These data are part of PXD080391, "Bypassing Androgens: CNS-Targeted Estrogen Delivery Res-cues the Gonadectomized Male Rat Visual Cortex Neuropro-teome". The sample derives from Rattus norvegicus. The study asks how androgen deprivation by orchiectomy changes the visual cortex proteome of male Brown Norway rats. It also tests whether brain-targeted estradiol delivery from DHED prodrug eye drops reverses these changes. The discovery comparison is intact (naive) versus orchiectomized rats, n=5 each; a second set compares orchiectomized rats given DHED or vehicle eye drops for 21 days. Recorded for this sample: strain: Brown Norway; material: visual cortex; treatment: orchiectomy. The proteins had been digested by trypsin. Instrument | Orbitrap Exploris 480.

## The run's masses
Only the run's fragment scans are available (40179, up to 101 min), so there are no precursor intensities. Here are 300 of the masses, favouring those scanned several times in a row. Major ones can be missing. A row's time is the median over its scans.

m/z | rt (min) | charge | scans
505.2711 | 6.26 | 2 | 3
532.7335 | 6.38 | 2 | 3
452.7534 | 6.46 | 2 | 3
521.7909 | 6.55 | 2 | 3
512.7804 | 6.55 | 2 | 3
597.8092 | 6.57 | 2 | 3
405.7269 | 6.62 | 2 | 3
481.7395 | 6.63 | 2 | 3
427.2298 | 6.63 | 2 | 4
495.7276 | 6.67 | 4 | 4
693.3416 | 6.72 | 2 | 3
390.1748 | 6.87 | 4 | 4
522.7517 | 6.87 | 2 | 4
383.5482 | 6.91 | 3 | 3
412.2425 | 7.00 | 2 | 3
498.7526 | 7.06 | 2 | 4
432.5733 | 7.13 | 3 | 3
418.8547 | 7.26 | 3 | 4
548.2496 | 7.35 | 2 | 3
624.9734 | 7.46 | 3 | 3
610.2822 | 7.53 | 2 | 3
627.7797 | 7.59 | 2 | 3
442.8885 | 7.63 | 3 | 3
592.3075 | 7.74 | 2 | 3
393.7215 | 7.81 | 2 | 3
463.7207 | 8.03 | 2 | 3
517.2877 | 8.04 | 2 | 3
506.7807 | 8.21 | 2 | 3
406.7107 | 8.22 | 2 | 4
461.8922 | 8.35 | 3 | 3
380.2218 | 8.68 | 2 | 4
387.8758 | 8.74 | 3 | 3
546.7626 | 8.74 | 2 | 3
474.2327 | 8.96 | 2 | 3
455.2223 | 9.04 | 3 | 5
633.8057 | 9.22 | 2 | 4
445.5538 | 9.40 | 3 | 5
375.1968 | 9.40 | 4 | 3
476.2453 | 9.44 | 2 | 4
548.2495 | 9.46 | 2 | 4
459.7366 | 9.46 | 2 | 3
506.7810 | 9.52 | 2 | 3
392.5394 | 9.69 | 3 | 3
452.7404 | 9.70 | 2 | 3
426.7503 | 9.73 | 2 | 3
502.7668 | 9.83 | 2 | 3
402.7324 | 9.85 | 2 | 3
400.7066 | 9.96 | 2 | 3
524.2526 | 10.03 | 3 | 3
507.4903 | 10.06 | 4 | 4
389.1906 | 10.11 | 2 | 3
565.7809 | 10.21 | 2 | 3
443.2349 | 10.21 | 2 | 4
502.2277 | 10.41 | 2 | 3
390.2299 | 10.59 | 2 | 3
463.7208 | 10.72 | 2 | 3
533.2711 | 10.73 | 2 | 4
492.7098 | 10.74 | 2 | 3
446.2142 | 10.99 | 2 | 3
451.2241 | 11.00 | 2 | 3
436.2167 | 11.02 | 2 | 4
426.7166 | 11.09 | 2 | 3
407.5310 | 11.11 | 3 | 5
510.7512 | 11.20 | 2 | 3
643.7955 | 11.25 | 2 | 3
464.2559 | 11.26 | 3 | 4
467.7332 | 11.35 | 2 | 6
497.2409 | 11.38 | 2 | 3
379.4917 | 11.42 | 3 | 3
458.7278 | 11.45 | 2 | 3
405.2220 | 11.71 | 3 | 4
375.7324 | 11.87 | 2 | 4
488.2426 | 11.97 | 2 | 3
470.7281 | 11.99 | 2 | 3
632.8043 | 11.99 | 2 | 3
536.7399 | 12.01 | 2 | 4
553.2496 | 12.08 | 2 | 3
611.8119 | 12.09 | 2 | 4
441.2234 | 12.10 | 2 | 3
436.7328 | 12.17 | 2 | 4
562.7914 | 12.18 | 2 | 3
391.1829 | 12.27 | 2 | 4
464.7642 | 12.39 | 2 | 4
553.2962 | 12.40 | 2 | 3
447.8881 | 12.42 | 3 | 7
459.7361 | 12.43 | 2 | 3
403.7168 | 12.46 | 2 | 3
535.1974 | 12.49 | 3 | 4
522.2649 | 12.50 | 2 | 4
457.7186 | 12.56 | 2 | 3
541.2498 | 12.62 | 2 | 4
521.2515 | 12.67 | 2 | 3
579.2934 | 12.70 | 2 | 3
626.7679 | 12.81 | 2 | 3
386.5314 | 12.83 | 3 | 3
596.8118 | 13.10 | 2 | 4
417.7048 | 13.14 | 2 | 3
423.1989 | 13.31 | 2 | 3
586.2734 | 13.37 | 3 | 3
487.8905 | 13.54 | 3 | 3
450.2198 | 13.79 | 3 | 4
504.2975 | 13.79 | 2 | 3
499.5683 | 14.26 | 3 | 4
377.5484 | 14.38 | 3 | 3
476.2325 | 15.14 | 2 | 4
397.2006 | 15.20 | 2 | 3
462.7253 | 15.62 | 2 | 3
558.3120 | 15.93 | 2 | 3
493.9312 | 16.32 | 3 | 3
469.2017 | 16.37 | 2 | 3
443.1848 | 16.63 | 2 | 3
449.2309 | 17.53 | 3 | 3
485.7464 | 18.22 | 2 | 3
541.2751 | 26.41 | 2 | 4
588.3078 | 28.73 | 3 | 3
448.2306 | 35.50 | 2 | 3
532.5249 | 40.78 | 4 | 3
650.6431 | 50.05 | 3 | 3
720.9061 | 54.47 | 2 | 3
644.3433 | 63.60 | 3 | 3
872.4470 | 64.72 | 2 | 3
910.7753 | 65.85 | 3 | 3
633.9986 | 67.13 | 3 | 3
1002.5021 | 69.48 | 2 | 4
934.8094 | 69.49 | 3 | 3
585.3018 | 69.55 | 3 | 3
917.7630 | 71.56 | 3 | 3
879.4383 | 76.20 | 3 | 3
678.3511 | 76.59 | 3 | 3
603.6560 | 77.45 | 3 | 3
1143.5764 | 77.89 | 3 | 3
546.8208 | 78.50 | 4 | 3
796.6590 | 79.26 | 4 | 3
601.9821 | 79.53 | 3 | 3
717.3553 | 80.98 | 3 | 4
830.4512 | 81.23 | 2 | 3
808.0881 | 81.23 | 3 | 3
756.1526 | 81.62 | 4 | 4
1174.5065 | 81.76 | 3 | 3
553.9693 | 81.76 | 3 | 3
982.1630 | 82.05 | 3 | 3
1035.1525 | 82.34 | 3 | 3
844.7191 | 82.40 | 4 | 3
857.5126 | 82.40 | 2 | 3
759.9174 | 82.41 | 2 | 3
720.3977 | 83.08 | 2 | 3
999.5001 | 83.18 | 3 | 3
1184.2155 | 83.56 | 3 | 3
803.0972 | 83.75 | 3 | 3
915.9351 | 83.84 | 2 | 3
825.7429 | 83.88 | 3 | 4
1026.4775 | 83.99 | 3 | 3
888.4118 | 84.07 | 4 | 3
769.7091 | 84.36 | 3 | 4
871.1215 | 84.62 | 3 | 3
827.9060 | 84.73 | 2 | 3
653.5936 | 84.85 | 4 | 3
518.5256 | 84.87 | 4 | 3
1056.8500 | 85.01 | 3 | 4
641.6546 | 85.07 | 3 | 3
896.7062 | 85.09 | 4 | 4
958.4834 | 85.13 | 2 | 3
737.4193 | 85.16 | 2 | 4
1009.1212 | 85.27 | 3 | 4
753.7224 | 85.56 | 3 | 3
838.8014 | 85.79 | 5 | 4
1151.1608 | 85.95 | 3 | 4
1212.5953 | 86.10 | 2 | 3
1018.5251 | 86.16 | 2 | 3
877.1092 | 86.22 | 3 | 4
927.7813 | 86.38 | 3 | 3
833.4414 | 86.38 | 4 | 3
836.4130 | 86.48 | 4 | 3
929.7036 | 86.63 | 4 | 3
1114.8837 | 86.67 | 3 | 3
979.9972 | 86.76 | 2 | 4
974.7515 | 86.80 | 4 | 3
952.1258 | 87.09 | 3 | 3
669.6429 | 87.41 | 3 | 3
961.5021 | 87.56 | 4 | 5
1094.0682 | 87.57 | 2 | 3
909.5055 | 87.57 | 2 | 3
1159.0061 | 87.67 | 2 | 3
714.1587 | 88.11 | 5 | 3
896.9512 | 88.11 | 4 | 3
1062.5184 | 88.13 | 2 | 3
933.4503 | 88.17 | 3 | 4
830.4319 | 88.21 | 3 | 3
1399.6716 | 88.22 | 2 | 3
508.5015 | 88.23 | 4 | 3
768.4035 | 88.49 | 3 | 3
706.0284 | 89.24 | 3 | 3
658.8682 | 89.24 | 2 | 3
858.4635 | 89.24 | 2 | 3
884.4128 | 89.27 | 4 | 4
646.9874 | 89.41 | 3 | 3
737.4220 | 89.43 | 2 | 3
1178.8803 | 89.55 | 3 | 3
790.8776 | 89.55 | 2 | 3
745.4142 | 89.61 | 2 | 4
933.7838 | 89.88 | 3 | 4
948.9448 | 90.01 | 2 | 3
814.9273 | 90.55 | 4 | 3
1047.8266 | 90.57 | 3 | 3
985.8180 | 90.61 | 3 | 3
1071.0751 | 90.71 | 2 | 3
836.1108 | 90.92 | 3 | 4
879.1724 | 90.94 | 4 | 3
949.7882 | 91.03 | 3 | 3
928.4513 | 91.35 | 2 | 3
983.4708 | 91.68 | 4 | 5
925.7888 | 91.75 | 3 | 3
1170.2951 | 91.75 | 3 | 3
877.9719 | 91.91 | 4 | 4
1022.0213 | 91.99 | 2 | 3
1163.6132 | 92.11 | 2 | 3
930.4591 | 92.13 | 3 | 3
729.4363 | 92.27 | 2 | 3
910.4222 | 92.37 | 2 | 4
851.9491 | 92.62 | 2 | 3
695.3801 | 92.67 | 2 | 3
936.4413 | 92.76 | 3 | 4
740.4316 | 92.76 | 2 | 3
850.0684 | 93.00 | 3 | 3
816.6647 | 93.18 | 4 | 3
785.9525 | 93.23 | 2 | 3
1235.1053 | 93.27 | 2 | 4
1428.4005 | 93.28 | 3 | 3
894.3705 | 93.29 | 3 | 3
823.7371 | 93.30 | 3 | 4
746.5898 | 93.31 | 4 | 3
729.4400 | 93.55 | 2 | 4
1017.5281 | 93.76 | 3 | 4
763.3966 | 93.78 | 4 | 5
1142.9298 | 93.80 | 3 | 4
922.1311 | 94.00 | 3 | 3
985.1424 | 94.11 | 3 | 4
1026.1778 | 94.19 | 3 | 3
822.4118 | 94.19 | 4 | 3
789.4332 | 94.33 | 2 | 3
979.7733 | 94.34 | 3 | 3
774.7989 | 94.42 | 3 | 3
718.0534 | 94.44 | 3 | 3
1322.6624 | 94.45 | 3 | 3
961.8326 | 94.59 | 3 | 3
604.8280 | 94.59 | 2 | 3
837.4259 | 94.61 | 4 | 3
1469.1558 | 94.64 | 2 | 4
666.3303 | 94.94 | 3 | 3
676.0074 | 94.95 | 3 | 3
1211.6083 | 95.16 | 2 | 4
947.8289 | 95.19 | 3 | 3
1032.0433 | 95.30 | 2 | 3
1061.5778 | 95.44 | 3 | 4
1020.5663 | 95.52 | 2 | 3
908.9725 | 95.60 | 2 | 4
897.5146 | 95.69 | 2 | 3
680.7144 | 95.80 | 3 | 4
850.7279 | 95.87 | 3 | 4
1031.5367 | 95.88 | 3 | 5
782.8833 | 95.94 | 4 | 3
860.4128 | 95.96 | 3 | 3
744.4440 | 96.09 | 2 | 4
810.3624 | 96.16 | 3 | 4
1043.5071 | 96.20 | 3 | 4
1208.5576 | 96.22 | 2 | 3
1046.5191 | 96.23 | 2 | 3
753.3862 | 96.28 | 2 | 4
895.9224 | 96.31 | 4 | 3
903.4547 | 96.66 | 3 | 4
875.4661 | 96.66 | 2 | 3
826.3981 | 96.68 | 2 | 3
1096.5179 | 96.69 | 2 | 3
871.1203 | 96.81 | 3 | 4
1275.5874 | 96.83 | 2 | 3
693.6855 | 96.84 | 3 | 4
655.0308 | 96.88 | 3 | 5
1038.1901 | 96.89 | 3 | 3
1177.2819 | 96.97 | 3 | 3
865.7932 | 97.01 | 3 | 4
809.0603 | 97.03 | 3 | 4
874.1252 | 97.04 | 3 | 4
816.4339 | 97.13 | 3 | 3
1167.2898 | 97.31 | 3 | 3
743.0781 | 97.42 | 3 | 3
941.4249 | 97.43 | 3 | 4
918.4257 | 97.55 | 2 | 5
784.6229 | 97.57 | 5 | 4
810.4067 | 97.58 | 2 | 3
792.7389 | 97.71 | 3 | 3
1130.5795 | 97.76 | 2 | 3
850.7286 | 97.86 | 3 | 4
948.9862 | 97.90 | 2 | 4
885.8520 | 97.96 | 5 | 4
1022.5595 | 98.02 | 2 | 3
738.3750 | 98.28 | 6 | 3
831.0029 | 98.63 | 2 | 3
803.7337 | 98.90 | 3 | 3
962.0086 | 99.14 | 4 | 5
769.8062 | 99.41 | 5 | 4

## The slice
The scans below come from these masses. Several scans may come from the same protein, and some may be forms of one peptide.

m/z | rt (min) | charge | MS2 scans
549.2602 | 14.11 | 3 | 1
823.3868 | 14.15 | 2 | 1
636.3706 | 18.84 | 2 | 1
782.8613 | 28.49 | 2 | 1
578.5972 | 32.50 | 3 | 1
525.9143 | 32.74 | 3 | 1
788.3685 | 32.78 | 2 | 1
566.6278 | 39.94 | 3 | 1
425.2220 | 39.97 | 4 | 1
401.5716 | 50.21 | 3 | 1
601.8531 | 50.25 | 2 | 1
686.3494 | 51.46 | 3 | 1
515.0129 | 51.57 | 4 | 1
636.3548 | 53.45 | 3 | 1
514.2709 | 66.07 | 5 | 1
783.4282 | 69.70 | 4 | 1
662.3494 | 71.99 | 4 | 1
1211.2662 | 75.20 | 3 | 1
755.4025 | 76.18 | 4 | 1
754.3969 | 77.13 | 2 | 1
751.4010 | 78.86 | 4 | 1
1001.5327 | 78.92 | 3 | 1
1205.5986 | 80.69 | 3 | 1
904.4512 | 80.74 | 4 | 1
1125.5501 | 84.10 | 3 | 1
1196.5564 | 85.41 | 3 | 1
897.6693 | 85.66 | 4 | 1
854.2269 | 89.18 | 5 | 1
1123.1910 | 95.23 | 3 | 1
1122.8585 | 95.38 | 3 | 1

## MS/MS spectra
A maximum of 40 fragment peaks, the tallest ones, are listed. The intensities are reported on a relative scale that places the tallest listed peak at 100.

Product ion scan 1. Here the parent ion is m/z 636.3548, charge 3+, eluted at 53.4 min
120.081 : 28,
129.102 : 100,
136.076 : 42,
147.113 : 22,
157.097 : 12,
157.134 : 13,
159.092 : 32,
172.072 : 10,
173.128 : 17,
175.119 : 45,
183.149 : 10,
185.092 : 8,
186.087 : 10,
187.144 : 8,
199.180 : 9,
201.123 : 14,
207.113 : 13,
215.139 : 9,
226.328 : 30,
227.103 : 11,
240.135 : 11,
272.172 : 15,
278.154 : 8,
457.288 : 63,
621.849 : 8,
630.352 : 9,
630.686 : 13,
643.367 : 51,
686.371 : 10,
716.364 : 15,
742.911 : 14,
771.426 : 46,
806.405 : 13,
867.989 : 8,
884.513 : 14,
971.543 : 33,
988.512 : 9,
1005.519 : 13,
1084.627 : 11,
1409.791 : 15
ID: QGPSKPEVLSIQWPGKR (99%)
Source protein: N-terminal EF-hand calcium-binding protein 1 (Necab1, Q9ESB5)
Fragment assignments:
175.119  y1
457.288  y4
643.367  y5
771.426  y6
884.513  y7
971.543  y8
1084.627  y9
1409.791  y12
186.087  b2
806.405  b8-NH3
630.352  p-H2O^3
157.097  internal-PS-CO
173.128  internal-LS-CO
185.092  internal-PS
201.123  internal-LS
227.103  internal-PE
159.092  imm W
630.686  p-H2O^3 iso1

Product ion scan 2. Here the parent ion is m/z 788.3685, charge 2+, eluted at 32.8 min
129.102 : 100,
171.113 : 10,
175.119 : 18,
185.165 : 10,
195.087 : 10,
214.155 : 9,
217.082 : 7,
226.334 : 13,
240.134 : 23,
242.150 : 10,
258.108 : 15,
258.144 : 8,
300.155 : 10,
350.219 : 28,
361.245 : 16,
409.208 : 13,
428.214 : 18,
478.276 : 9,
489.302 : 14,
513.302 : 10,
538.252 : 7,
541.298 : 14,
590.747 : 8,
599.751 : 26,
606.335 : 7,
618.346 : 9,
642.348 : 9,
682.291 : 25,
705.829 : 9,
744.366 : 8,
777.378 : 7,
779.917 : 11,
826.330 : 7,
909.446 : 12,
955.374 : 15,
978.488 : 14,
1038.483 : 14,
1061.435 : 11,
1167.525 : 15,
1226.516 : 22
ID: VLHGAQTSDEEKDF (99%)
Source protein: SRA stem-loop-interacting RNA-binding protein, mitochondrial (Slirp, D4A4W6)
Fragment assignments:
409.208  y3
538.252  y4
1226.516  y11
682.291  y12^2
350.219  b3
478.276  b5
606.335  b6
909.446  b9
1038.483  b10
1167.525  b11
705.829  b13^2
185.165  a2

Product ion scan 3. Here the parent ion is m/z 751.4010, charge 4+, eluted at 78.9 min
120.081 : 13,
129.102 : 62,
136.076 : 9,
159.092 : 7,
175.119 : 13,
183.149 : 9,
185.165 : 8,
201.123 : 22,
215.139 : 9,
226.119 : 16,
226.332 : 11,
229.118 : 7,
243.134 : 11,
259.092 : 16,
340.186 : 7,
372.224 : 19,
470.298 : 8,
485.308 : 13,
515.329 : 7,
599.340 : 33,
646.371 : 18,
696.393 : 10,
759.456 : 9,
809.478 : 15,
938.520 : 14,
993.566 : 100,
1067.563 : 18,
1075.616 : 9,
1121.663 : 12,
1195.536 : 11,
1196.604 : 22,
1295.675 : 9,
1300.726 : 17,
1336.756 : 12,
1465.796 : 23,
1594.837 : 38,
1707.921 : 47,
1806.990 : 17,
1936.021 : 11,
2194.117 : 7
ID: DLKLEPLEEEVIEENTKPHIMLVQR (99%)
Source protein: N-terminal EF-hand calcium-binding protein 1 (Necab1, Q9ESB5)
Fragment assignments:
175.119  y1
515.329  y4
646.371  y5
759.456  y6
993.566  y8
1121.663  y9
1336.756  y11
1465.796  y12
1594.837  y13
1707.921  y14
1806.990  y15
1936.021  y16
2194.117  y18
229.118  b2
470.298  b4
599.340  b5
696.393  b6
809.478  b7
938.520  b8
1067.563  b9
1196.604  b10
1295.675  b11
340.186  b3-NH3
201.123  a2
215.139  internal-LE-CO
243.134  internal-LE
259.092  internal-EE

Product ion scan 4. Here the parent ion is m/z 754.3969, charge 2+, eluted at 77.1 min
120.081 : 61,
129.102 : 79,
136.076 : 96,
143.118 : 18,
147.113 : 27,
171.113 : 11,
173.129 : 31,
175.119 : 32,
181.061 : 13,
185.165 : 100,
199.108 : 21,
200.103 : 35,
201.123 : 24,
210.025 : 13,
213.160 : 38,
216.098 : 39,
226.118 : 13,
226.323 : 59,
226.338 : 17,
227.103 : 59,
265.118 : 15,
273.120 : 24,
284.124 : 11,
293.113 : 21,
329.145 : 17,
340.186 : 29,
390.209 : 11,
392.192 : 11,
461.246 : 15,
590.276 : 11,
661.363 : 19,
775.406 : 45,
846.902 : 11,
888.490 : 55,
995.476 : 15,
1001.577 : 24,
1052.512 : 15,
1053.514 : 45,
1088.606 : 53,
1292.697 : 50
ID: SQGFSLLNSLAGASR (99%)
Source protein: Alpha- and gamma-adaptin-binding protein p34 (Aagab, Q9R0Z7)
Fragment assignments:
175.119  y1
390.209  y4
461.246  y5
661.363  y7
775.406  y8
888.490  y9
1001.577  y10
1088.606  y11
1292.697  y13
216.098  b2
273.120  b3
200.103  internal-AGA
120.081  imm F

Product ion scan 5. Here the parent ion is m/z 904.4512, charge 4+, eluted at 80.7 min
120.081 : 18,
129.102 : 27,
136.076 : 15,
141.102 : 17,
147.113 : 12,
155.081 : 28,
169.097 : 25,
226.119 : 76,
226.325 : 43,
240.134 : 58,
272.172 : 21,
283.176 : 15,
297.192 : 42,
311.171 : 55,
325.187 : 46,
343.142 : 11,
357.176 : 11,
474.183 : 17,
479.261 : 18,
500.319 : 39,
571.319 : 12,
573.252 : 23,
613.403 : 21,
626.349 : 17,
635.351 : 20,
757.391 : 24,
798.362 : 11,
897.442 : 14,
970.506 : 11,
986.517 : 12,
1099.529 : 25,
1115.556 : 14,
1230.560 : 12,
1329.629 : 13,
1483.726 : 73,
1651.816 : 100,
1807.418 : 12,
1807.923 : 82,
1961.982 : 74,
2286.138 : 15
ID: IQDVGLMPMGGMVPGAVPAAAPAPEAAEEEDLPKQK (90%)
Source protein: Large ribosomal subunit protein bL12m (Mrpl12, D3ZXF9)
Fragment assignments:
147.113  y1
500.319  y4
613.403  y5
986.517  y8
1115.556  y9
1651.816  y15
897.442  y17^2
1961.982  y19
357.176  b3
626.349  b6
757.391  b7
1099.529  b11
1230.560  b12
1329.629  b13
129.102  y1-H2O
141.102  internal-PA-CO
155.081  internal-PG
169.097  internal-PA
226.119  internal-PGA
240.134  internal-PAA
311.171  internal-PAAA
325.187  internal-VPGA
343.142  internal-PMGG
474.183  internal-PMGGM
479.261  internal-PAAAPA
573.252  internal-PMGGMV

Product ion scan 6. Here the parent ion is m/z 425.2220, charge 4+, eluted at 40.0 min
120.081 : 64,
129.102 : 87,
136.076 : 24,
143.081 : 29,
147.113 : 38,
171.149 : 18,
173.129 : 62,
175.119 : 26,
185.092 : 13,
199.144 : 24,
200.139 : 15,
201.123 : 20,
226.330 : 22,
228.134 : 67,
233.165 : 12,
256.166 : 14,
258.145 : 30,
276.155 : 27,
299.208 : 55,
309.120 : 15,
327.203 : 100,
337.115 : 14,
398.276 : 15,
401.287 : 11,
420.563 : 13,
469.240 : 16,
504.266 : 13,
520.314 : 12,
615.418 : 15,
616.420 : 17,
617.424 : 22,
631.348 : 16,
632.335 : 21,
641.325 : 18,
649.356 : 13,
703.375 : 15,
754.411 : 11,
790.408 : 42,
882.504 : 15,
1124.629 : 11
ID: AAQTSDLEKIHLDEK (99%)
Source protein: Transaldolase (Taldo1, Q9EQS0)
Fragment assignments:
147.113  y1
276.155  y2
504.266  y4
641.325  y5
754.411  y6
882.504  y7
1124.629  y9
143.081  b2
129.102  y1-H2O
258.145  y2-H2O

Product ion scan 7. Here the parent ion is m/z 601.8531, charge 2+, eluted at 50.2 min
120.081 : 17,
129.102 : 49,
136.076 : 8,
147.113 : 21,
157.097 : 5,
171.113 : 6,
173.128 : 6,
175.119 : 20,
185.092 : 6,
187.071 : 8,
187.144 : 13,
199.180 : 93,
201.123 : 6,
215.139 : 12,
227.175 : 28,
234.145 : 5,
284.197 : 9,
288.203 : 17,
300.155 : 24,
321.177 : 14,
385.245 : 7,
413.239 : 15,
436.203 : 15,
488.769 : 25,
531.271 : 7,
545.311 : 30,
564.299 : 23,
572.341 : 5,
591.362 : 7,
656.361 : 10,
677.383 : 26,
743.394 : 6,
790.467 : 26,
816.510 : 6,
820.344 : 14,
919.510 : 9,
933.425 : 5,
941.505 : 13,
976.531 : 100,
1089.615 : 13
ID: LLGELLKDSSK (99%)
Source protein: Transaldolase (Taldo1, Q9EQS0)
Fragment assignments:
147.113  y1
234.145  y2
321.177  y3
436.203  y4
564.299  y5
677.383  y6
790.467  y7
919.510  y8
976.531  y9
488.769  y9^2
1089.615  y10
545.311  y10^2
227.175  b2
284.197  b3
413.239  b4
129.102  y1-H2O
199.180  a2
385.245  a4
171.113  internal-LG
187.071  internal-GE
300.155  internal-LGE

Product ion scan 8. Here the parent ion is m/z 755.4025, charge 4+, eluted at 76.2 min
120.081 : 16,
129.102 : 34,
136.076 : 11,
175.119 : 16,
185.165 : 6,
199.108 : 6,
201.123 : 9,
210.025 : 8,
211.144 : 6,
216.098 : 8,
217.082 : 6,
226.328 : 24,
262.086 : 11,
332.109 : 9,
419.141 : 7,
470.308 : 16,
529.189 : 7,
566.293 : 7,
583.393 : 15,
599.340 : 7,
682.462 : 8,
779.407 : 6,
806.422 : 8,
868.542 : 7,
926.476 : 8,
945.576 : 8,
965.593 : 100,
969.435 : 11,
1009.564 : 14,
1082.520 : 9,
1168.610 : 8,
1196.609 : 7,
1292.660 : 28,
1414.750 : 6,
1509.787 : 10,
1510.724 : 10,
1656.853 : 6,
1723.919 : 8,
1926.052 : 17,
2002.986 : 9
Compared with scan 3, the neutral mass is about 16.01 Da heavier. The peaks in common include that scan's b5, b10 and y1. Shifted by that mass: scan 3's y8 to 1009.564, y14 to 1723.919.
ID: DLKLEPLEEEVIEENTKPHIM[Oxidation]LVQR (60%)
Source protein: N-terminal EF-hand calcium-binding protein 1 (Necab1, Q9ESB5), if the peptide is right
Fragment assignments:
175.119  y1
1009.564  y8
1723.919  y14
599.340  b5
1196.609  b10
201.123  a2
1509.787  p^2
Likely co-fragmented peptide: TC[Carbamidomethyl]NTMNQFVNKFNVLYDR [z=3] - b2 262.086, y4 566.293, y6 779.407, y7 926.476, y9 1168.610, y11 1414.750, y13 1656.853, y16 2002.986

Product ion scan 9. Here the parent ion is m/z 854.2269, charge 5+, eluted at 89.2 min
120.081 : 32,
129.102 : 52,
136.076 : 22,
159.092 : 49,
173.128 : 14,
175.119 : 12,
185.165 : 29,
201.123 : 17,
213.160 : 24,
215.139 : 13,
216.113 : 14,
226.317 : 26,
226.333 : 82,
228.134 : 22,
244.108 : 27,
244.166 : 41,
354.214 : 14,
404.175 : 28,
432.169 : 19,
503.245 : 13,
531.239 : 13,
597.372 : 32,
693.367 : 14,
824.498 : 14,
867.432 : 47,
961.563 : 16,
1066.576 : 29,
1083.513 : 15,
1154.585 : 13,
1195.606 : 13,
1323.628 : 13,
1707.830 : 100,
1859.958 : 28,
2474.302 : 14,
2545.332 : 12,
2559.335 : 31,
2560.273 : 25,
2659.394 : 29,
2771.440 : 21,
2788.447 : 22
ID: GMGWVQFSSQEELQNALQEEHHIIDGVEIHVQPQKPK isolated at M+1 (85%)
Source protein: SRA stem-loop-interacting RNA-binding protein, mitochondrial (Slirp, D4A4W6)
Fragment assignments:
244.166  y2
597.372  y5
824.498  y7
961.563  y8
2474.302  y21
2545.332  y22
2659.394  y23
432.169  b4
531.239  b5
129.102  y1-H2O
404.175  a4
503.245  a5
354.214  internal-PQK
120.081  imm F
159.092  imm W

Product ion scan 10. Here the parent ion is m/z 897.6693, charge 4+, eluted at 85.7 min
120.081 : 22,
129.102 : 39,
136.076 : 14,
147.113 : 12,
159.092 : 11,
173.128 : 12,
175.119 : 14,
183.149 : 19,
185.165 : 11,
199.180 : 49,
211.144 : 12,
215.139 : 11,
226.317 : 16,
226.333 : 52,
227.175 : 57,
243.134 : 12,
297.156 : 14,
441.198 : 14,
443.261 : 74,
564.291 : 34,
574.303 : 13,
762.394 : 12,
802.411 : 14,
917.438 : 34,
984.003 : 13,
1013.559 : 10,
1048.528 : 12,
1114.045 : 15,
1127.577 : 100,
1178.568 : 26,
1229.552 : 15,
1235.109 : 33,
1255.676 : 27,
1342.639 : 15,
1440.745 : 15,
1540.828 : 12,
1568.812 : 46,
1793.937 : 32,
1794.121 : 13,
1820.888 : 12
ID: HNSFSPNSPQFNVSSPALLEEDNQWMTQINR (60%)
Source protein: N-terminal EF-hand calcium-binding protein 1 (Necab1, Q9ESB5), if the peptide is right
Fragment assignments:
175.119  y1
762.394  y6
120.081  imm F
159.092  imm W

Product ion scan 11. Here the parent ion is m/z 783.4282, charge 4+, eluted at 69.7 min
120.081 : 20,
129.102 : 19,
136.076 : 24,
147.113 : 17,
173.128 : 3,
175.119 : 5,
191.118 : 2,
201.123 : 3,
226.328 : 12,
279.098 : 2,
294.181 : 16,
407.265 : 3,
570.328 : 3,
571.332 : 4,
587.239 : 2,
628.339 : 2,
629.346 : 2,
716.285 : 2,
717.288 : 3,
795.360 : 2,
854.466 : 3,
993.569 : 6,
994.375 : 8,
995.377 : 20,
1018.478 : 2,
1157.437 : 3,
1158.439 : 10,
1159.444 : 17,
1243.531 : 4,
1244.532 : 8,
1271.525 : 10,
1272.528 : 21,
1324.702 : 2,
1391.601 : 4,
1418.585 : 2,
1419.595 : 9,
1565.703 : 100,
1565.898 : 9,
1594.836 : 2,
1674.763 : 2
Compared with scan 3, this peptide measures about 128.11 Da heavier. The peaks in common include scan 3's y1, y8 and y13. Shifted by that mass: scan 3's b10 to 1324.702 (b11 here).
ID: KDLKLEPLEEEVIEENTKPHIMLVQR (60%)
Source protein: N-terminal EF-hand calcium-binding protein 1 (Necab1, Q9ESB5), if the peptide is right
Fragment assignments:
175.119  y1
993.569  y8
1594.836  y13
854.466  y14^2
1324.702  b11
629.346  y5-NH3

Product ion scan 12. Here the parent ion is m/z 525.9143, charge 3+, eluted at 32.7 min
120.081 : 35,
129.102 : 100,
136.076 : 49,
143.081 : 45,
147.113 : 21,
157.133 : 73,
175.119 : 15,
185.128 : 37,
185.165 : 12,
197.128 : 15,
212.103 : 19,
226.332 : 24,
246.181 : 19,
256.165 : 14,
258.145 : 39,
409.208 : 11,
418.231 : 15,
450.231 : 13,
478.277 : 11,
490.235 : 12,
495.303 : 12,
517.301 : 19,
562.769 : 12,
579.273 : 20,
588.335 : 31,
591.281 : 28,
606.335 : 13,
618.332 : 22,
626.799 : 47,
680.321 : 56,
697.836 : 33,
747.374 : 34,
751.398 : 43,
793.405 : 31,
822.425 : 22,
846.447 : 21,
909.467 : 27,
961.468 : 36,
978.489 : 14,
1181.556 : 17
The same neutral mass as scan 2, in a different charge state and at about the same time. Recurring here: that scan's b5, b6 and y3.
ID: VLHGAQTSDEEKDF (60%)
Source protein: SRA stem-loop-interacting RNA-binding protein, mitochondrial (Slirp, D4A4W6), if the peptide is right
Fragment assignments:
409.208  y3
478.277  b5
606.335  b6
588.335  b6-H2O
185.165  a2
120.081  imm F

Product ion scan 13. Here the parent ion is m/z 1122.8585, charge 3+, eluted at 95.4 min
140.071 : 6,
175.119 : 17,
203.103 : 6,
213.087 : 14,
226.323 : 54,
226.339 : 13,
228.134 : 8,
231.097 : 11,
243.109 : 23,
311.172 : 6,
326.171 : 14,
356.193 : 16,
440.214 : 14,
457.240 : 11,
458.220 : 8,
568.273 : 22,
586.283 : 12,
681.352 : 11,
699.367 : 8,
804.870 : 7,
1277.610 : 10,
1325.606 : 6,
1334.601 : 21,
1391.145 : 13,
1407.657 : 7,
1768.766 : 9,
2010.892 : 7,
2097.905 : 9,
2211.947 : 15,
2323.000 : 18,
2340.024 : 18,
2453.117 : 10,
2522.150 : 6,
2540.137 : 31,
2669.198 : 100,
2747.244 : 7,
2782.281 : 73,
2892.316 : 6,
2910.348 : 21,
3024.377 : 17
ID: ETLNQLQSLQNSLEC[Carbamidomethyl]AMETTEEQTRQER (99%)
Source protein: N-terminal EF-hand calcium-binding protein 1 (Necab1, Q9ESB5)
Fragment assignments:
175.119  y1
1277.610  y10
804.870  y13^2
1768.766  y14
2010.892  y16
2097.905  y17
2211.947  y18
2340.024  y19
2453.117  y20
2540.137  y21
1334.601  y22^2
1391.145  y23^2
231.097  b2
458.220  b4
586.283  b5
699.367  b6
2323.000  y19-NH3
1325.606  y22-H2O^2
2892.316  y24-NH3
213.087  b2-H2O
326.171  b3-H2O
440.214  b4-H2O
568.273  b5-H2O
681.352  b6-H2O
203.103  a2
228.134  internal-LN
243.109  internal-NQ
356.193  internal-LNQ
457.240  internal-TLNQ

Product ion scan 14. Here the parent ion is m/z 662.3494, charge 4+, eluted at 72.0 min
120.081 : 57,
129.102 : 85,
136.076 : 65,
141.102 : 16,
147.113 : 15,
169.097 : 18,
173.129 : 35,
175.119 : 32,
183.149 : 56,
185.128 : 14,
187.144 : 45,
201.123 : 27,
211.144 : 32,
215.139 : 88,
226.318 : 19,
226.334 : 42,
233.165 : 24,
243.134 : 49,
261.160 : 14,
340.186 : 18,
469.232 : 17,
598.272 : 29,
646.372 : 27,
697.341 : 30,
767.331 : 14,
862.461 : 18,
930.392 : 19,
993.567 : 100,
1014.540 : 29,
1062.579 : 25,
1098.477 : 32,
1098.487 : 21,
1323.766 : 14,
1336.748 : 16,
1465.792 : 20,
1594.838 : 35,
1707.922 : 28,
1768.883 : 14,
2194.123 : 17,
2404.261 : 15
Compared with scan 3, the neutral mass is about 356.21 Da lighter. Shared peaks include that scan's y1, y5, y8, y11, y12, y13, y14 and y18. Shifted by that mass: scan 3's b5 to 243.134 (b2 here), b6 to 340.186 (b3 here).
ID: LEPLEEEVIEENTKPHIMLVQR (90%)
Source protein: N-terminal EF-hand calcium-binding protein 1 (Necab1, Q9ESB5)
Fragment assignments:
175.119  y1
646.372  y5
993.567  y8
1336.748  y11
1465.792  y12
1594.838  y13
1707.922  y14
2194.123  y18
2404.261  y20
243.134  b2
340.186  b3
215.139  a2
469.232  internal-EPLE
598.272  internal-PLEEE
697.341  internal-PLEEEV

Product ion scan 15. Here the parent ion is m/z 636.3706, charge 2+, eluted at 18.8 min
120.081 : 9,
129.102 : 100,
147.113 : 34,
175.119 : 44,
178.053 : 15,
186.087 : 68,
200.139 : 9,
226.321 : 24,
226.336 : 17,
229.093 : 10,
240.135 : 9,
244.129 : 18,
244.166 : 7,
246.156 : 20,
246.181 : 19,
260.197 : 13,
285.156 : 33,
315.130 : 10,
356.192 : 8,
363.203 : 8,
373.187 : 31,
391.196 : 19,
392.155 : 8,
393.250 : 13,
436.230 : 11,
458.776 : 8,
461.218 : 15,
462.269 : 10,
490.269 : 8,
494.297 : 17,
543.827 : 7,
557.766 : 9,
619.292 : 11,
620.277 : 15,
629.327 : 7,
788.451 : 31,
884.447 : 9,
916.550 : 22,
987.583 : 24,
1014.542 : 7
ID: ANVAKAEAEKIK (99%)
Source protein: Large ribosomal subunit protein bL12m (Mrpl12, D3ZXF9)
Fragment assignments:
147.113  y1
260.197  y2
788.451  y7
916.550  y8
458.776  y8^2
987.583  y9
494.297  y9^2
543.827  y10^2
186.087  b2
285.156  b3
356.192  b4
884.447  b9
129.102  y1-H2O

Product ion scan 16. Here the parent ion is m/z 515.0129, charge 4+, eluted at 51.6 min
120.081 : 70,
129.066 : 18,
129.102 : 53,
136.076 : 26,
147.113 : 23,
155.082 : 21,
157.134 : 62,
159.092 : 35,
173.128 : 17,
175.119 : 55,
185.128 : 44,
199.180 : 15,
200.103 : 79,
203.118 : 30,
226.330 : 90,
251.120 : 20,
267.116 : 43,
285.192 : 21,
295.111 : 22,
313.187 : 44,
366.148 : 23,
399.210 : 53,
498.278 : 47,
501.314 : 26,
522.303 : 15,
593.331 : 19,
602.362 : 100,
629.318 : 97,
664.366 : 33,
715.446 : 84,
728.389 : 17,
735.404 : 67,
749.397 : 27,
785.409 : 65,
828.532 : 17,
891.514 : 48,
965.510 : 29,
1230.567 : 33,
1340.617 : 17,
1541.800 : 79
ID: TKKDYQEASNLEQFVTR (60%)
Source protein: N-terminal EF-hand calcium-binding protein 1 (Necab1, Q9ESB5), if the peptide is right
Fragment assignments:
175.119  y1
522.303  y4
120.081  imm F
136.076  imm Y
Likely co-fragmented peptide: GAALITAVGVR [z=2] - b2 129.066, b3 200.103, b4 313.187, y5 501.314, y6 602.362, y7 715.446, y8 828.532

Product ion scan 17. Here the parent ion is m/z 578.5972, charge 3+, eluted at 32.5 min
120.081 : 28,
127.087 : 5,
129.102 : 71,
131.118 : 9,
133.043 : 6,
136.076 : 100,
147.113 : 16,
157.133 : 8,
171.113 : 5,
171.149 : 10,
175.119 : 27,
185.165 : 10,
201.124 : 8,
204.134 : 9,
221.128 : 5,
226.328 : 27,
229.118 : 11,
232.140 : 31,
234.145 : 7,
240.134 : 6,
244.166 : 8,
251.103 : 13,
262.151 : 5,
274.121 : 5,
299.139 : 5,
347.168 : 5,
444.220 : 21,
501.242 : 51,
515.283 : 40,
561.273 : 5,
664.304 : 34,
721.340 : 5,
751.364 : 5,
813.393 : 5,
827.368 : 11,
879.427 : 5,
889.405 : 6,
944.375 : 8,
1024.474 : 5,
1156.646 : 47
ID: FTKENEGTYYGPDGR (99%)
Source protein: Ceruloplasmin (Cp, P13635)
Fragment assignments:
175.119  y1
232.140  y2
347.168  y3
444.220  y4
501.242  y5
664.304  y6
827.368  y7
889.405  b8-H2O
221.128  a2
120.081  imm F
136.076  imm Y

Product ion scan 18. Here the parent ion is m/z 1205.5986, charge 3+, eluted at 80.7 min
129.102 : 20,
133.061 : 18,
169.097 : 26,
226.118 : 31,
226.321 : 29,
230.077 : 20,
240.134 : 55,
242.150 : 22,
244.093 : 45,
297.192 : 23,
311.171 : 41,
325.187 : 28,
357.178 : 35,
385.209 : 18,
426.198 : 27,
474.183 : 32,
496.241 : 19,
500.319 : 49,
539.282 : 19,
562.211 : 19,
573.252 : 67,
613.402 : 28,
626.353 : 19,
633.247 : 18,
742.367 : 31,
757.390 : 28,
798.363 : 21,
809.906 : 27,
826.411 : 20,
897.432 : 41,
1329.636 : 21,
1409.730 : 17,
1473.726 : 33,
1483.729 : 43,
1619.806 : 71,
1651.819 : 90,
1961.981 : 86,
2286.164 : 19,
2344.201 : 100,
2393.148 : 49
Same neutral mass as scan 5, at another charge and at about the same time. The peaks in common include that scan's b3, b6, b7, b13, y4, y5, y15 and y19.
ID: IQDVGLMPMGGMVPGAVPAAAPAPEAAEEEDLPKQK (90%)
Source protein: Large ribosomal subunit protein bL12m (Mrpl12, D3ZXF9)
Fragment assignments:
500.319  y4
613.402  y5
742.367  y13^2
1651.819  y15
826.411  y15^2
1961.981  y19
2286.164  y23
242.150  b2
357.178  b3
626.353  b6
757.390  b7
1329.636  b13
129.102  y1-H2O
496.241  b5-NH3
226.118  internal-PGA
240.134  internal-PAA
311.171  internal-PAAA
325.187  internal-VPGA
385.209  internal-DVGL
474.183  internal-PMGGM
573.252  internal-PMGGMV

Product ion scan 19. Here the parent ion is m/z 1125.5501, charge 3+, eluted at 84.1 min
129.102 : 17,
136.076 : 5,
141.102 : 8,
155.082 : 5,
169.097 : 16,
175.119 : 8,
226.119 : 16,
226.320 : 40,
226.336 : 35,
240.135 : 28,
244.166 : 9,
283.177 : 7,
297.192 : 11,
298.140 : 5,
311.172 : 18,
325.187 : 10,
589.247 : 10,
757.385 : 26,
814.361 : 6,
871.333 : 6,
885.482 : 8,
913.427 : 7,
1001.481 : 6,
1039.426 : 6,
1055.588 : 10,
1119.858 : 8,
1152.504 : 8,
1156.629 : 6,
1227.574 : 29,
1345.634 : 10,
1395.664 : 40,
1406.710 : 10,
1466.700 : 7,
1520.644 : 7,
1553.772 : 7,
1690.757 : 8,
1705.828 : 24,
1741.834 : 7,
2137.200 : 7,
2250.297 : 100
ID: IQDVGLMPMGGM[Oxidation]VPGAVPAAAPAPEAAEEEDLPK (30%); else IQDVGLMPM[Oxidation]GGMVPGAVPAAAPAPEAAEEEDLPK (25%)
Too few site-determining ions to place the modification firmly.
Source protein: Large ribosomal subunit protein bL12m (Mrpl12, D3ZXF9), if the peptide is right
Fragment assignments, assuming the first:
244.166  y2
1001.481  y9
1227.574  y11
1395.664  y13
1466.700  y14
1705.828  y17
757.385  b7
1345.634  b13
129.102  y1-H2O
226.119  internal-PGA
240.135  internal-PAA
298.140  internal-APE
311.172  internal-PAAA
325.187  internal-VPGA
589.247  internal-PMGGM[Oxidation]V

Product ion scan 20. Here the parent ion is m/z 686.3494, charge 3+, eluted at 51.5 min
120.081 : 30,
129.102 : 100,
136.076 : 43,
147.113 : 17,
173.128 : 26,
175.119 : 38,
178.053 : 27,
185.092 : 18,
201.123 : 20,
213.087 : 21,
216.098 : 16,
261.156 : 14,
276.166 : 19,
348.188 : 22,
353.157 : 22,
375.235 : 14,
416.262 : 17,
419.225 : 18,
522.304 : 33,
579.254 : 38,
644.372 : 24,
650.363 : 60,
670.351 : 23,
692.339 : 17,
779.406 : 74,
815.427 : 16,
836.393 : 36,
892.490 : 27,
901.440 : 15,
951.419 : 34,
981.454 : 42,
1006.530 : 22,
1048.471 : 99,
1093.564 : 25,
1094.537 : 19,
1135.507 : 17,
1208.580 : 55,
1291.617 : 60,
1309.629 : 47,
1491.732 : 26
ID: TKKDYQEASNLEQFVTR (98%)
Source protein: N-terminal EF-hand calcium-binding protein 1 (Necab1, Q9ESB5)
Fragment assignments:
175.119  y1
276.166  y2
375.235  y3
522.304  y4
650.363  y5
779.406  y6
892.490  y7
1006.530  y8
1093.564  y9
120.081  imm F
136.076  imm Y
Likely co-fragmented peptide: TNHIGHTGYLNTVTVSPDGSLC[Carbamidomethyl]ASGGK [z=4] - y1 147.113, b2 216.098, y3 261.156, y4 348.188, b3 353.157, y5 419.225, y6 579.254, y7 692.339, y9 836.393, y10 951.419, b9 981.454, y11 1048.471, b10 1094.537, y12 1135.507, b11 1208.580, b12 1309.629

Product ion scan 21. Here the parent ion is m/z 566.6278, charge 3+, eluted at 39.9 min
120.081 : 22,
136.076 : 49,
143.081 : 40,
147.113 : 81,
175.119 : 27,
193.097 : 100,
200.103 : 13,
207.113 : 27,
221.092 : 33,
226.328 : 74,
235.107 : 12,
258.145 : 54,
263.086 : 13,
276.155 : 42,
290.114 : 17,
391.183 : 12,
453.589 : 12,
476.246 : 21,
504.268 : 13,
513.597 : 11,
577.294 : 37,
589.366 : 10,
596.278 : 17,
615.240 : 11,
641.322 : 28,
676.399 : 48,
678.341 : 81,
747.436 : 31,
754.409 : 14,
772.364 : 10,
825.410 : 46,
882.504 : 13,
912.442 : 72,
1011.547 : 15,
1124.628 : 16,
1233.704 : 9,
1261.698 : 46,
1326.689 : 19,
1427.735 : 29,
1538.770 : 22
Same neutral mass as scan 6, in a different charge state and at about the same time. Recurring here: scan 6's b2, y1, y2, y4, y5, y6, y7 and y9.
ID: AAQTSDLEKIHLDEK (99%)
Source protein: Transaldolase (Taldo1, Q9EQS0)
Fragment assignments:
147.113  y1
276.155  y2
391.183  y3
504.268  y4
641.322  y5
754.409  y6
882.504  y7
1011.547  y8
1124.628  y9
1326.689  y11
1427.735  y12
143.081  b2
258.145  y2-H2O
1538.770  y13-NH3
Likely co-fragmented peptide: GYSFTTTAER [z=2] - y1 175.119, b2 221.092, y4 476.246, y5 577.294, y6 678.341, y7 825.410, y8 912.442

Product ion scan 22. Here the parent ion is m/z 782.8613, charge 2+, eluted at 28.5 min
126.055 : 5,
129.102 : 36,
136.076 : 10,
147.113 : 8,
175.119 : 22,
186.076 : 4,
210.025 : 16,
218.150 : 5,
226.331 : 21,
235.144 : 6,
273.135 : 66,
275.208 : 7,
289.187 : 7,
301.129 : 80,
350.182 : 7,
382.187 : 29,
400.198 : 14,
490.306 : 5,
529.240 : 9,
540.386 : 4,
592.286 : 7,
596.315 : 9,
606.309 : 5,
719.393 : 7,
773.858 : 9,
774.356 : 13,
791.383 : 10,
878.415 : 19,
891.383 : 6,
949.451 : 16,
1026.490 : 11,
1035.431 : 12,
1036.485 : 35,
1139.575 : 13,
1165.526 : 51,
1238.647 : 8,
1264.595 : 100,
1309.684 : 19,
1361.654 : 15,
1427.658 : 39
ID: HYVESASAQSGC[Carbamidomethyl]LR (99%)
Source protein: N-terminal EF-hand calcium-binding protein 1 (Necab1, Q9ESB5)
Fragment assignments:
175.119  y1
592.286  y5
791.383  y7
878.415  y8
949.451  y9
1036.485  y10
1165.526  y11
1264.595  y12
1427.658  y13
301.129  b2
400.198  b3
529.240  b4
382.187  b3-H2O
273.135  a2
773.858  p-H2O^2
136.076  imm Y
774.356  p-H2O^2 iso1

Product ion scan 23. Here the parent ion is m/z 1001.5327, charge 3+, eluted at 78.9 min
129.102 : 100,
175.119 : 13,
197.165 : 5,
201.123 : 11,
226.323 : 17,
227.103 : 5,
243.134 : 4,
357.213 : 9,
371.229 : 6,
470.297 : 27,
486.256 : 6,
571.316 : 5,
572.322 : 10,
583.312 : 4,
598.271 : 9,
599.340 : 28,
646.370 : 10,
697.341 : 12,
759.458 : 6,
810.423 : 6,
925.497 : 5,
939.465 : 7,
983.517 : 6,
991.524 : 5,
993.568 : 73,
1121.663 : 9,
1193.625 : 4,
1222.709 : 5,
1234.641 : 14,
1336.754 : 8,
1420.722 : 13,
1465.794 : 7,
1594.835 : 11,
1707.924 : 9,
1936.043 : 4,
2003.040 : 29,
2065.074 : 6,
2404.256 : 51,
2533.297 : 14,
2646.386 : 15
Same neutral mass as scan 3, in a different charge state and at about the same time. The peaks in common include that scan's y6, y8, y9, y11, y12, y13, y14 and y16.
ID: DLKLEPLEEEVIEENTKPHIMLVQR (99%)
Source protein: N-terminal EF-hand calcium-binding protein 1 (Necab1, Q9ESB5)
Fragment assignments:
175.119  y1
646.370  y5
759.458  y6
993.568  y8
1121.663  y9
1222.709  y10
1336.754  y11
1465.794  y12
1594.835  y13
1707.924  y14
1936.043  y16
2065.074  y17
2404.256  y20
2533.297  y21
2646.386  y22
925.497  y23^3
357.213  b3
470.297  b4
599.340  b5
1193.625  y20-H2O^2
201.123  a2
227.103  internal-EP
243.134  internal-LE
371.229  internal-KLE
598.271  internal-PLEEE
697.341  internal-PLEEEV

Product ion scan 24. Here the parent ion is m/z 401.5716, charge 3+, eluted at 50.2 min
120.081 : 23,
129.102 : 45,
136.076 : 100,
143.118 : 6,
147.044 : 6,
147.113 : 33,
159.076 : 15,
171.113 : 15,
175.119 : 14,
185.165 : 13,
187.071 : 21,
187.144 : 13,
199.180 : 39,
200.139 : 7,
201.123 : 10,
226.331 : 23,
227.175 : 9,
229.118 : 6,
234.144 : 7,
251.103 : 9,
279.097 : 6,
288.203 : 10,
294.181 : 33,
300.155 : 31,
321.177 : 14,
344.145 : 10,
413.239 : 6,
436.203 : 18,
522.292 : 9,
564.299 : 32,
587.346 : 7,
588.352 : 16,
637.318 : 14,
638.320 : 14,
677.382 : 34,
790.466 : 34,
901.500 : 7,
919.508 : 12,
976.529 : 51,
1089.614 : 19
Same neutral mass as scan 7, in a different charge state and at about the same time. Shared peaks include scan 7's y3, y4, y5, y6, y7, y8, y9 and y10.
ID: LLGELLKDSSK (99%)
Source protein: Transaldolase (Taldo1, Q9EQS0)
Fragment assignments:
147.113  y1
234.144  y2
321.177  y3
436.203  y4
564.299  y5
677.382  y6
790.466  y7
919.508  y8
976.529  y9
1089.614  y10
227.175  b2
413.239  b4
129.102  y1-H2O
901.500  y8-H2O
199.180  a2
300.155  internal-LGE

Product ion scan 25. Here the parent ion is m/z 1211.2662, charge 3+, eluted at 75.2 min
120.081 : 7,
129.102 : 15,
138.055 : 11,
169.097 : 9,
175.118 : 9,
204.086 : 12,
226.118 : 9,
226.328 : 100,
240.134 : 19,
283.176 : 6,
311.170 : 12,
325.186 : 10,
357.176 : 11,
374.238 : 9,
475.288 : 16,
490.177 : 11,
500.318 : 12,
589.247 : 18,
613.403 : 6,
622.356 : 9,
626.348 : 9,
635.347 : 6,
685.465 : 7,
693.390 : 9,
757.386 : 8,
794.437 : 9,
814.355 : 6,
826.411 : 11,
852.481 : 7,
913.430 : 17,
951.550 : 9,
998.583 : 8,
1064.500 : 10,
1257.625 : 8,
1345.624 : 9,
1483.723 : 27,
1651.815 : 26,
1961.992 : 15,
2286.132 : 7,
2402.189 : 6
ID: IQDVGLMPM[Oxidation]GGMVPGAVPAAAPAPEAAEEEDLPKQK isolated at M+1 (45%); else IQDVGLMPMGGM[Oxidation]VPGAVPAAAPAPEAAEEEDLPKQK isolated at M+1 (40%)
Too few site-determining ions to place the modification firmly.
Source protein: Large ribosomal subunit protein bL12m (Mrpl12, D3ZXF9)
Fragment assignments, assuming the first:
500.318  y4
613.403  y5
1257.625  y11
1483.723  y13
1651.815  y15
826.411  y15^2
1961.992  y19
2286.132  y23
357.176  b3
626.348  b6
757.386  b7
1345.624  b13
129.102  y1-H2O
226.118  internal-PGA
240.134  internal-PAA
311.170  internal-PAAA
325.186  internal-VPGA
490.177  internal-PM[Oxidation]GGM
589.247  internal-PM[Oxidation]GGMV

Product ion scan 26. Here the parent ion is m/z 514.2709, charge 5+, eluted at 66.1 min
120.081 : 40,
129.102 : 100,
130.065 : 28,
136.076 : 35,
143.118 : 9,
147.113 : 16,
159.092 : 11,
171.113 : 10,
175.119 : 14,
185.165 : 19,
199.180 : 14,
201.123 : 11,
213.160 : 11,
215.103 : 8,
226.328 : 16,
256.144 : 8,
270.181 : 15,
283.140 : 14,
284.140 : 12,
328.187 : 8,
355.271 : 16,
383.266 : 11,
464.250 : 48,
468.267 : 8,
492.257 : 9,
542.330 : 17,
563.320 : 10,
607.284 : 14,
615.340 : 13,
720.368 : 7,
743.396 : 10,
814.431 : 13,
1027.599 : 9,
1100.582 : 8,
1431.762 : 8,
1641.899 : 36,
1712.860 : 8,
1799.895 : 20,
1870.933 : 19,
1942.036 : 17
ID: KIPWTAASSELREHFAQFGHVR (90%)
Source protein: SRA stem-loop-interacting RNA-binding protein, mitochondrial (Slirp, D4A4W6)
Fragment assignments:
175.119  y1
468.267  y4
615.340  y5
743.396  y6
814.431  y7
1712.860  y14
1799.895  y15
1870.933  y16
120.081  imm F
159.092  imm W

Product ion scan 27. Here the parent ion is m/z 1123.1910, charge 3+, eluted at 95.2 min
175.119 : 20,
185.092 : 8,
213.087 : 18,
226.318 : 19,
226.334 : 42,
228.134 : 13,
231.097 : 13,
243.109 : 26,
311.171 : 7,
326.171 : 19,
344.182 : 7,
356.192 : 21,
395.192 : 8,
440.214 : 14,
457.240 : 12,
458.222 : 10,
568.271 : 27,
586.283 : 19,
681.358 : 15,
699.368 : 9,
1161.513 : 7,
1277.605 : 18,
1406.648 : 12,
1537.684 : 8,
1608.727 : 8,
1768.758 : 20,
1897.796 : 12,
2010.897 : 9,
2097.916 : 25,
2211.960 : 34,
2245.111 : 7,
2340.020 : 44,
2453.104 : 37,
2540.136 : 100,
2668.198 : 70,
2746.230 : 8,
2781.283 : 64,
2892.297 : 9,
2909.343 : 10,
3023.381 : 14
ID: ETLNQLQSLQNSLEC[Carbamidomethyl]AMETTEEQTRQER isolated at M+1 (99%)
Source protein: N-terminal EF-hand calcium-binding protein 1 (Necab1, Q9ESB5)
Fragment assignments:
175.119  y1
1277.605  y10
1406.648  y11
1537.684  y12
1608.727  y13
1768.758  y14
1897.796  y15
2010.897  y16
2097.916  y17
2211.960  y18
2340.020  y19
2453.104  y20
2540.136  y21
2668.198  y22
2781.283  y23
2909.343  y24
3023.381  y25
231.097  b2
344.182  b3
458.222  b4
586.283  b5
699.368  b6
1161.513  y19-H2O^2
2892.297  y24-NH3
213.087  b2-H2O
326.171  b3-H2O
440.214  b4-H2O
568.271  b5-H2O
681.358  b6-H2O
228.134  internal-LN
243.109  internal-NQ
356.192  internal-LNQ
457.240  internal-TLNQ

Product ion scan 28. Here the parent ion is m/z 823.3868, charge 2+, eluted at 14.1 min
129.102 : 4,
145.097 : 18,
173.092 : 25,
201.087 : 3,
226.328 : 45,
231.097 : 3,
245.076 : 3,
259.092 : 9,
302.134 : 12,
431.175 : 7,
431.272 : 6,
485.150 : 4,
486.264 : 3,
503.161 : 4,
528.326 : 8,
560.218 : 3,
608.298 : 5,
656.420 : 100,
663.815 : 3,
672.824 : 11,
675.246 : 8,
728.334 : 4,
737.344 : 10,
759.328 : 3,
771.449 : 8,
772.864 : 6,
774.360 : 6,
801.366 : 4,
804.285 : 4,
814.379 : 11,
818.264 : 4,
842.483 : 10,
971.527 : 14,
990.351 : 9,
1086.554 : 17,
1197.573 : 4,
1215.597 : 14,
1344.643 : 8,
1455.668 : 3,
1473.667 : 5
ID: TAEEEDEADPKRQK (99%)
Source protein: Parathymosin (Ptms, P04550)
Fragment assignments:
431.272  y3
656.420  y5
771.449  y6
842.483  y7
971.527  y8
486.264  y8^2
1086.554  y9
1215.597  y10
608.298  y10^2
1344.643  y11
672.824  y11^2
1473.667  y12
737.344  y12^2
772.864  y13^2
173.092  b2
302.134  b3
431.175  b4
560.218  b5
675.246  b6
804.285  b7
990.351  b9
129.102  y1-H2O
1197.573  y10-H2O
663.815  y11-H2O^2
1455.668  y12-H2O
728.334  y12-H2O^2
145.097  a2
814.379  p-H2O^2
201.087  internal-AE
231.097  internal-EE-CO
245.076  internal-ED
259.092  internal-EE
503.161  internal-EEED

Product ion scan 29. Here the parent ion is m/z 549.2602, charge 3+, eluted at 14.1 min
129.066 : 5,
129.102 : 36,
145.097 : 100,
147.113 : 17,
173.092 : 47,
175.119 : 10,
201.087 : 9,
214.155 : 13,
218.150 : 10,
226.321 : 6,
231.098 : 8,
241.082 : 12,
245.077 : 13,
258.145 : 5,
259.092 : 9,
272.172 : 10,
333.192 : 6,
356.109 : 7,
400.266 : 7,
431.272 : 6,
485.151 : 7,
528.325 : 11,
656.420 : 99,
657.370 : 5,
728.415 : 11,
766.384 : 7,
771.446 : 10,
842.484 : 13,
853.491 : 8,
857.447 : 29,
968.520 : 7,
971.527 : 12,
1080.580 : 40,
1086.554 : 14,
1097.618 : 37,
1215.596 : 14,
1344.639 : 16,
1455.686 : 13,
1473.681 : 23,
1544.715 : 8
Same neutral mass as scan 28, in a different charge state and at about the same time. The peaks in common include that scan's y5, y6, y7, y8, y9, y10, y11 and y12.
ID: TAEEEDEADPKRQK (99%)
Source protein: Parathymosin (Ptms, P04550)
Fragment assignments:
147.113  y1
431.272  y3
656.420  y5
771.446  y6
842.484  y7
971.527  y8
1086.554  y9
1215.596  y10
1344.639  y11
1473.681  y12
1544.715  y13
173.092  b2
129.102  y1-H2O
258.145  y2-NH3
145.097  a2
201.087  internal-AE
231.098  internal-EE-CO
241.082  internal-EE-H2O
245.077  internal-ED
259.092  internal-EE

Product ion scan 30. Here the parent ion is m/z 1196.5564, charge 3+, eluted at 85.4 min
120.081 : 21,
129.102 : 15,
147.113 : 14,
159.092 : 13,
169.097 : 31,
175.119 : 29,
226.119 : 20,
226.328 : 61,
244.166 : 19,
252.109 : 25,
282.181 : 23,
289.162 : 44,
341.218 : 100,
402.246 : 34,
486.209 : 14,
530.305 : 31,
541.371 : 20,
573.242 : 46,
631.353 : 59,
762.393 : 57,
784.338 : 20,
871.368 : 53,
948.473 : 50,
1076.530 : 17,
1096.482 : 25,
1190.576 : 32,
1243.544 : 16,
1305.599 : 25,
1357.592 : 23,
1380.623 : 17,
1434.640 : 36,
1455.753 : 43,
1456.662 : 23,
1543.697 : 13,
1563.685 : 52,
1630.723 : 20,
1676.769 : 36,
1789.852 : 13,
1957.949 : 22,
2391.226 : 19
ID: HNSFSPNSPQFNVSSPALLEEDNQWMTQINR (99%)
Source protein: N-terminal EF-hand calcium-binding protein 1 (Necab1, Q9ESB5)
Fragment assignments:
175.119  y1
289.162  y2
402.246  y3
530.305  y4
631.353  y5
762.393  y6
948.473  y7
1076.530  y8
1190.576  y9
1305.599  y10
1434.640  y11
1563.685  y12
1676.769  y13
1789.852  y14
1957.949  y16
252.109  b2
486.209  b4
573.242  b5
784.338  b7
871.368  b8
1096.482  b10
1243.544  b11
1357.592  b12
1456.662  b13
1543.697  b14
1630.723  b15
169.097  internal-PA
226.119  internal-PQ
282.181  internal-PAL
120.081  imm F
159.092  imm W

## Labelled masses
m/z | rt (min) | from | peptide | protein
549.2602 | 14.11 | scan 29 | TAEEEDEADPKRQK | Ptms
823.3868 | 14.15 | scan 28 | TAEEEDEADPKRQK | Ptms
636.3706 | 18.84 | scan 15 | ANVAKAEAEKIK | Mrpl12
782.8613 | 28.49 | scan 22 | HYVESASAQSGC[Carbamidomethyl]LR | Necab1
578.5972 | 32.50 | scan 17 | FTKENEGTYYGPDGR | Cp
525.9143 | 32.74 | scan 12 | VLHGAQTSDEEKDF (uncertain) | Slirp, if the peptide is right
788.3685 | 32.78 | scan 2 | VLHGAQTSDEEKDF | Slirp
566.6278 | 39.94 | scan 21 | AAQTSDLEKIHLDEK | Taldo1
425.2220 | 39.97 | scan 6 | AAQTSDLEKIHLDEK | Taldo1
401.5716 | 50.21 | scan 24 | LLGELLKDSSK | Taldo1
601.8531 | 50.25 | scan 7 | LLGELLKDSSK | Taldo1
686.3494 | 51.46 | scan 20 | TKKDYQEASNLEQFVTR | Necab1
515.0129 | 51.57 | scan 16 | TKKDYQEASNLEQFVTR (uncertain) | Necab1, if the peptide is right
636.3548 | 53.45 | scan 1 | QGPSKPEVLSIQWPGKR | Necab1
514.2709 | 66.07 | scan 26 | KIPWTAASSELREHFAQFGHVR | Slirp
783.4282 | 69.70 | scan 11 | KDLKLEPLEEEVIEENTKPHIMLVQR (uncertain) | Necab1, if the peptide is right
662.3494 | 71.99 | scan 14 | LEPLEEEVIEENTKPHIMLVQR | Necab1
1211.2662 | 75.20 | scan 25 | IQDVGLMPM[Oxidation]GGMVPGAVPAAAPAPEAAEEEDLPKQK isolated at M+1 (site uncertain) | Mrpl12
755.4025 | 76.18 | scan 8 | DLKLEPLEEEVIEENTKPHIM[Oxidation]LVQR (uncertain) | Necab1, if the peptide is right
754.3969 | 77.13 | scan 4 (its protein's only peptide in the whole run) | SQGFSLLNSLAGASR | Aagab (rests on one peptide)
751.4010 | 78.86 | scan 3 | DLKLEPLEEEVIEENTKPHIMLVQR | Necab1
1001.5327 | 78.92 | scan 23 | DLKLEPLEEEVIEENTKPHIMLVQR | Necab1
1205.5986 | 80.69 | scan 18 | IQDVGLMPMGGMVPGAVPAAAPAPEAAEEEDLPKQK | Mrpl12
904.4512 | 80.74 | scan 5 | IQDVGLMPMGGMVPGAVPAAAPAPEAAEEEDLPKQK | Mrpl12
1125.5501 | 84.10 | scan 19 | IQDVGLMPMGGM[Oxidation]VPGAVPAAAPAPEAAEEEDLPK (only a guess) | Mrpl12, if the peptide is right
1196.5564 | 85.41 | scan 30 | HNSFSPNSPQFNVSSPALLEEDNQWMTQINR | Necab1
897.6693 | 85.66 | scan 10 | HNSFSPNSPQFNVSSPALLEEDNQWMTQINR (uncertain) | Necab1, if the peptide is right
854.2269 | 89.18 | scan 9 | GMGWVQFSSQEELQNALQEEHHIIDGVEIHVQPQKPK isolated at M+1 | Slirp
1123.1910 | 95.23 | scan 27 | ETLNQLQSLQNSLEC[Carbamidomethyl]AMETTEEQTRQER isolated at M+1 | Necab1
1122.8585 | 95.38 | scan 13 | ETLNQLQSLQNSLEC[Carbamidomethyl]AMETTEEQTRQER | Necab1

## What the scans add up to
- Scans 1, 3, 13, 14, 20, 22, 23, 27 and 30: 7 peptides of N-terminal EF-hand calcium-binding protein 1 (Necab1, Q9ESB5). These scans cover residues 117-133, 138-182, 190-220, 232-256 and 274-287 of its 352 residues. Scans 8, 10, 11 and 16 may belong here too.
- Scans 2, 9 and 26: 3 peptides of SRA stem-loop-interacting RNA-binding protein, mitochondrial (Slirp, D4A4W6). These scans cover residues 70-91 and 106-156 of its 156 residues. Scan 12 may belong here too.
- Scans 5, 15, 18 and 25: 2 peptides of Large ribosomal subunit protein bL12m (Mrpl12, D3ZXF9). These scans cover residues 168-203 and 252-263 of its 276 residues. Scan 19 may belong here too.
- Scans 6, 7, 21 and 24: 2 peptides of Transaldolase (Taldo1, Q9EQS0). These scans cover residues 259-269 and 278-292 of its 337 residues.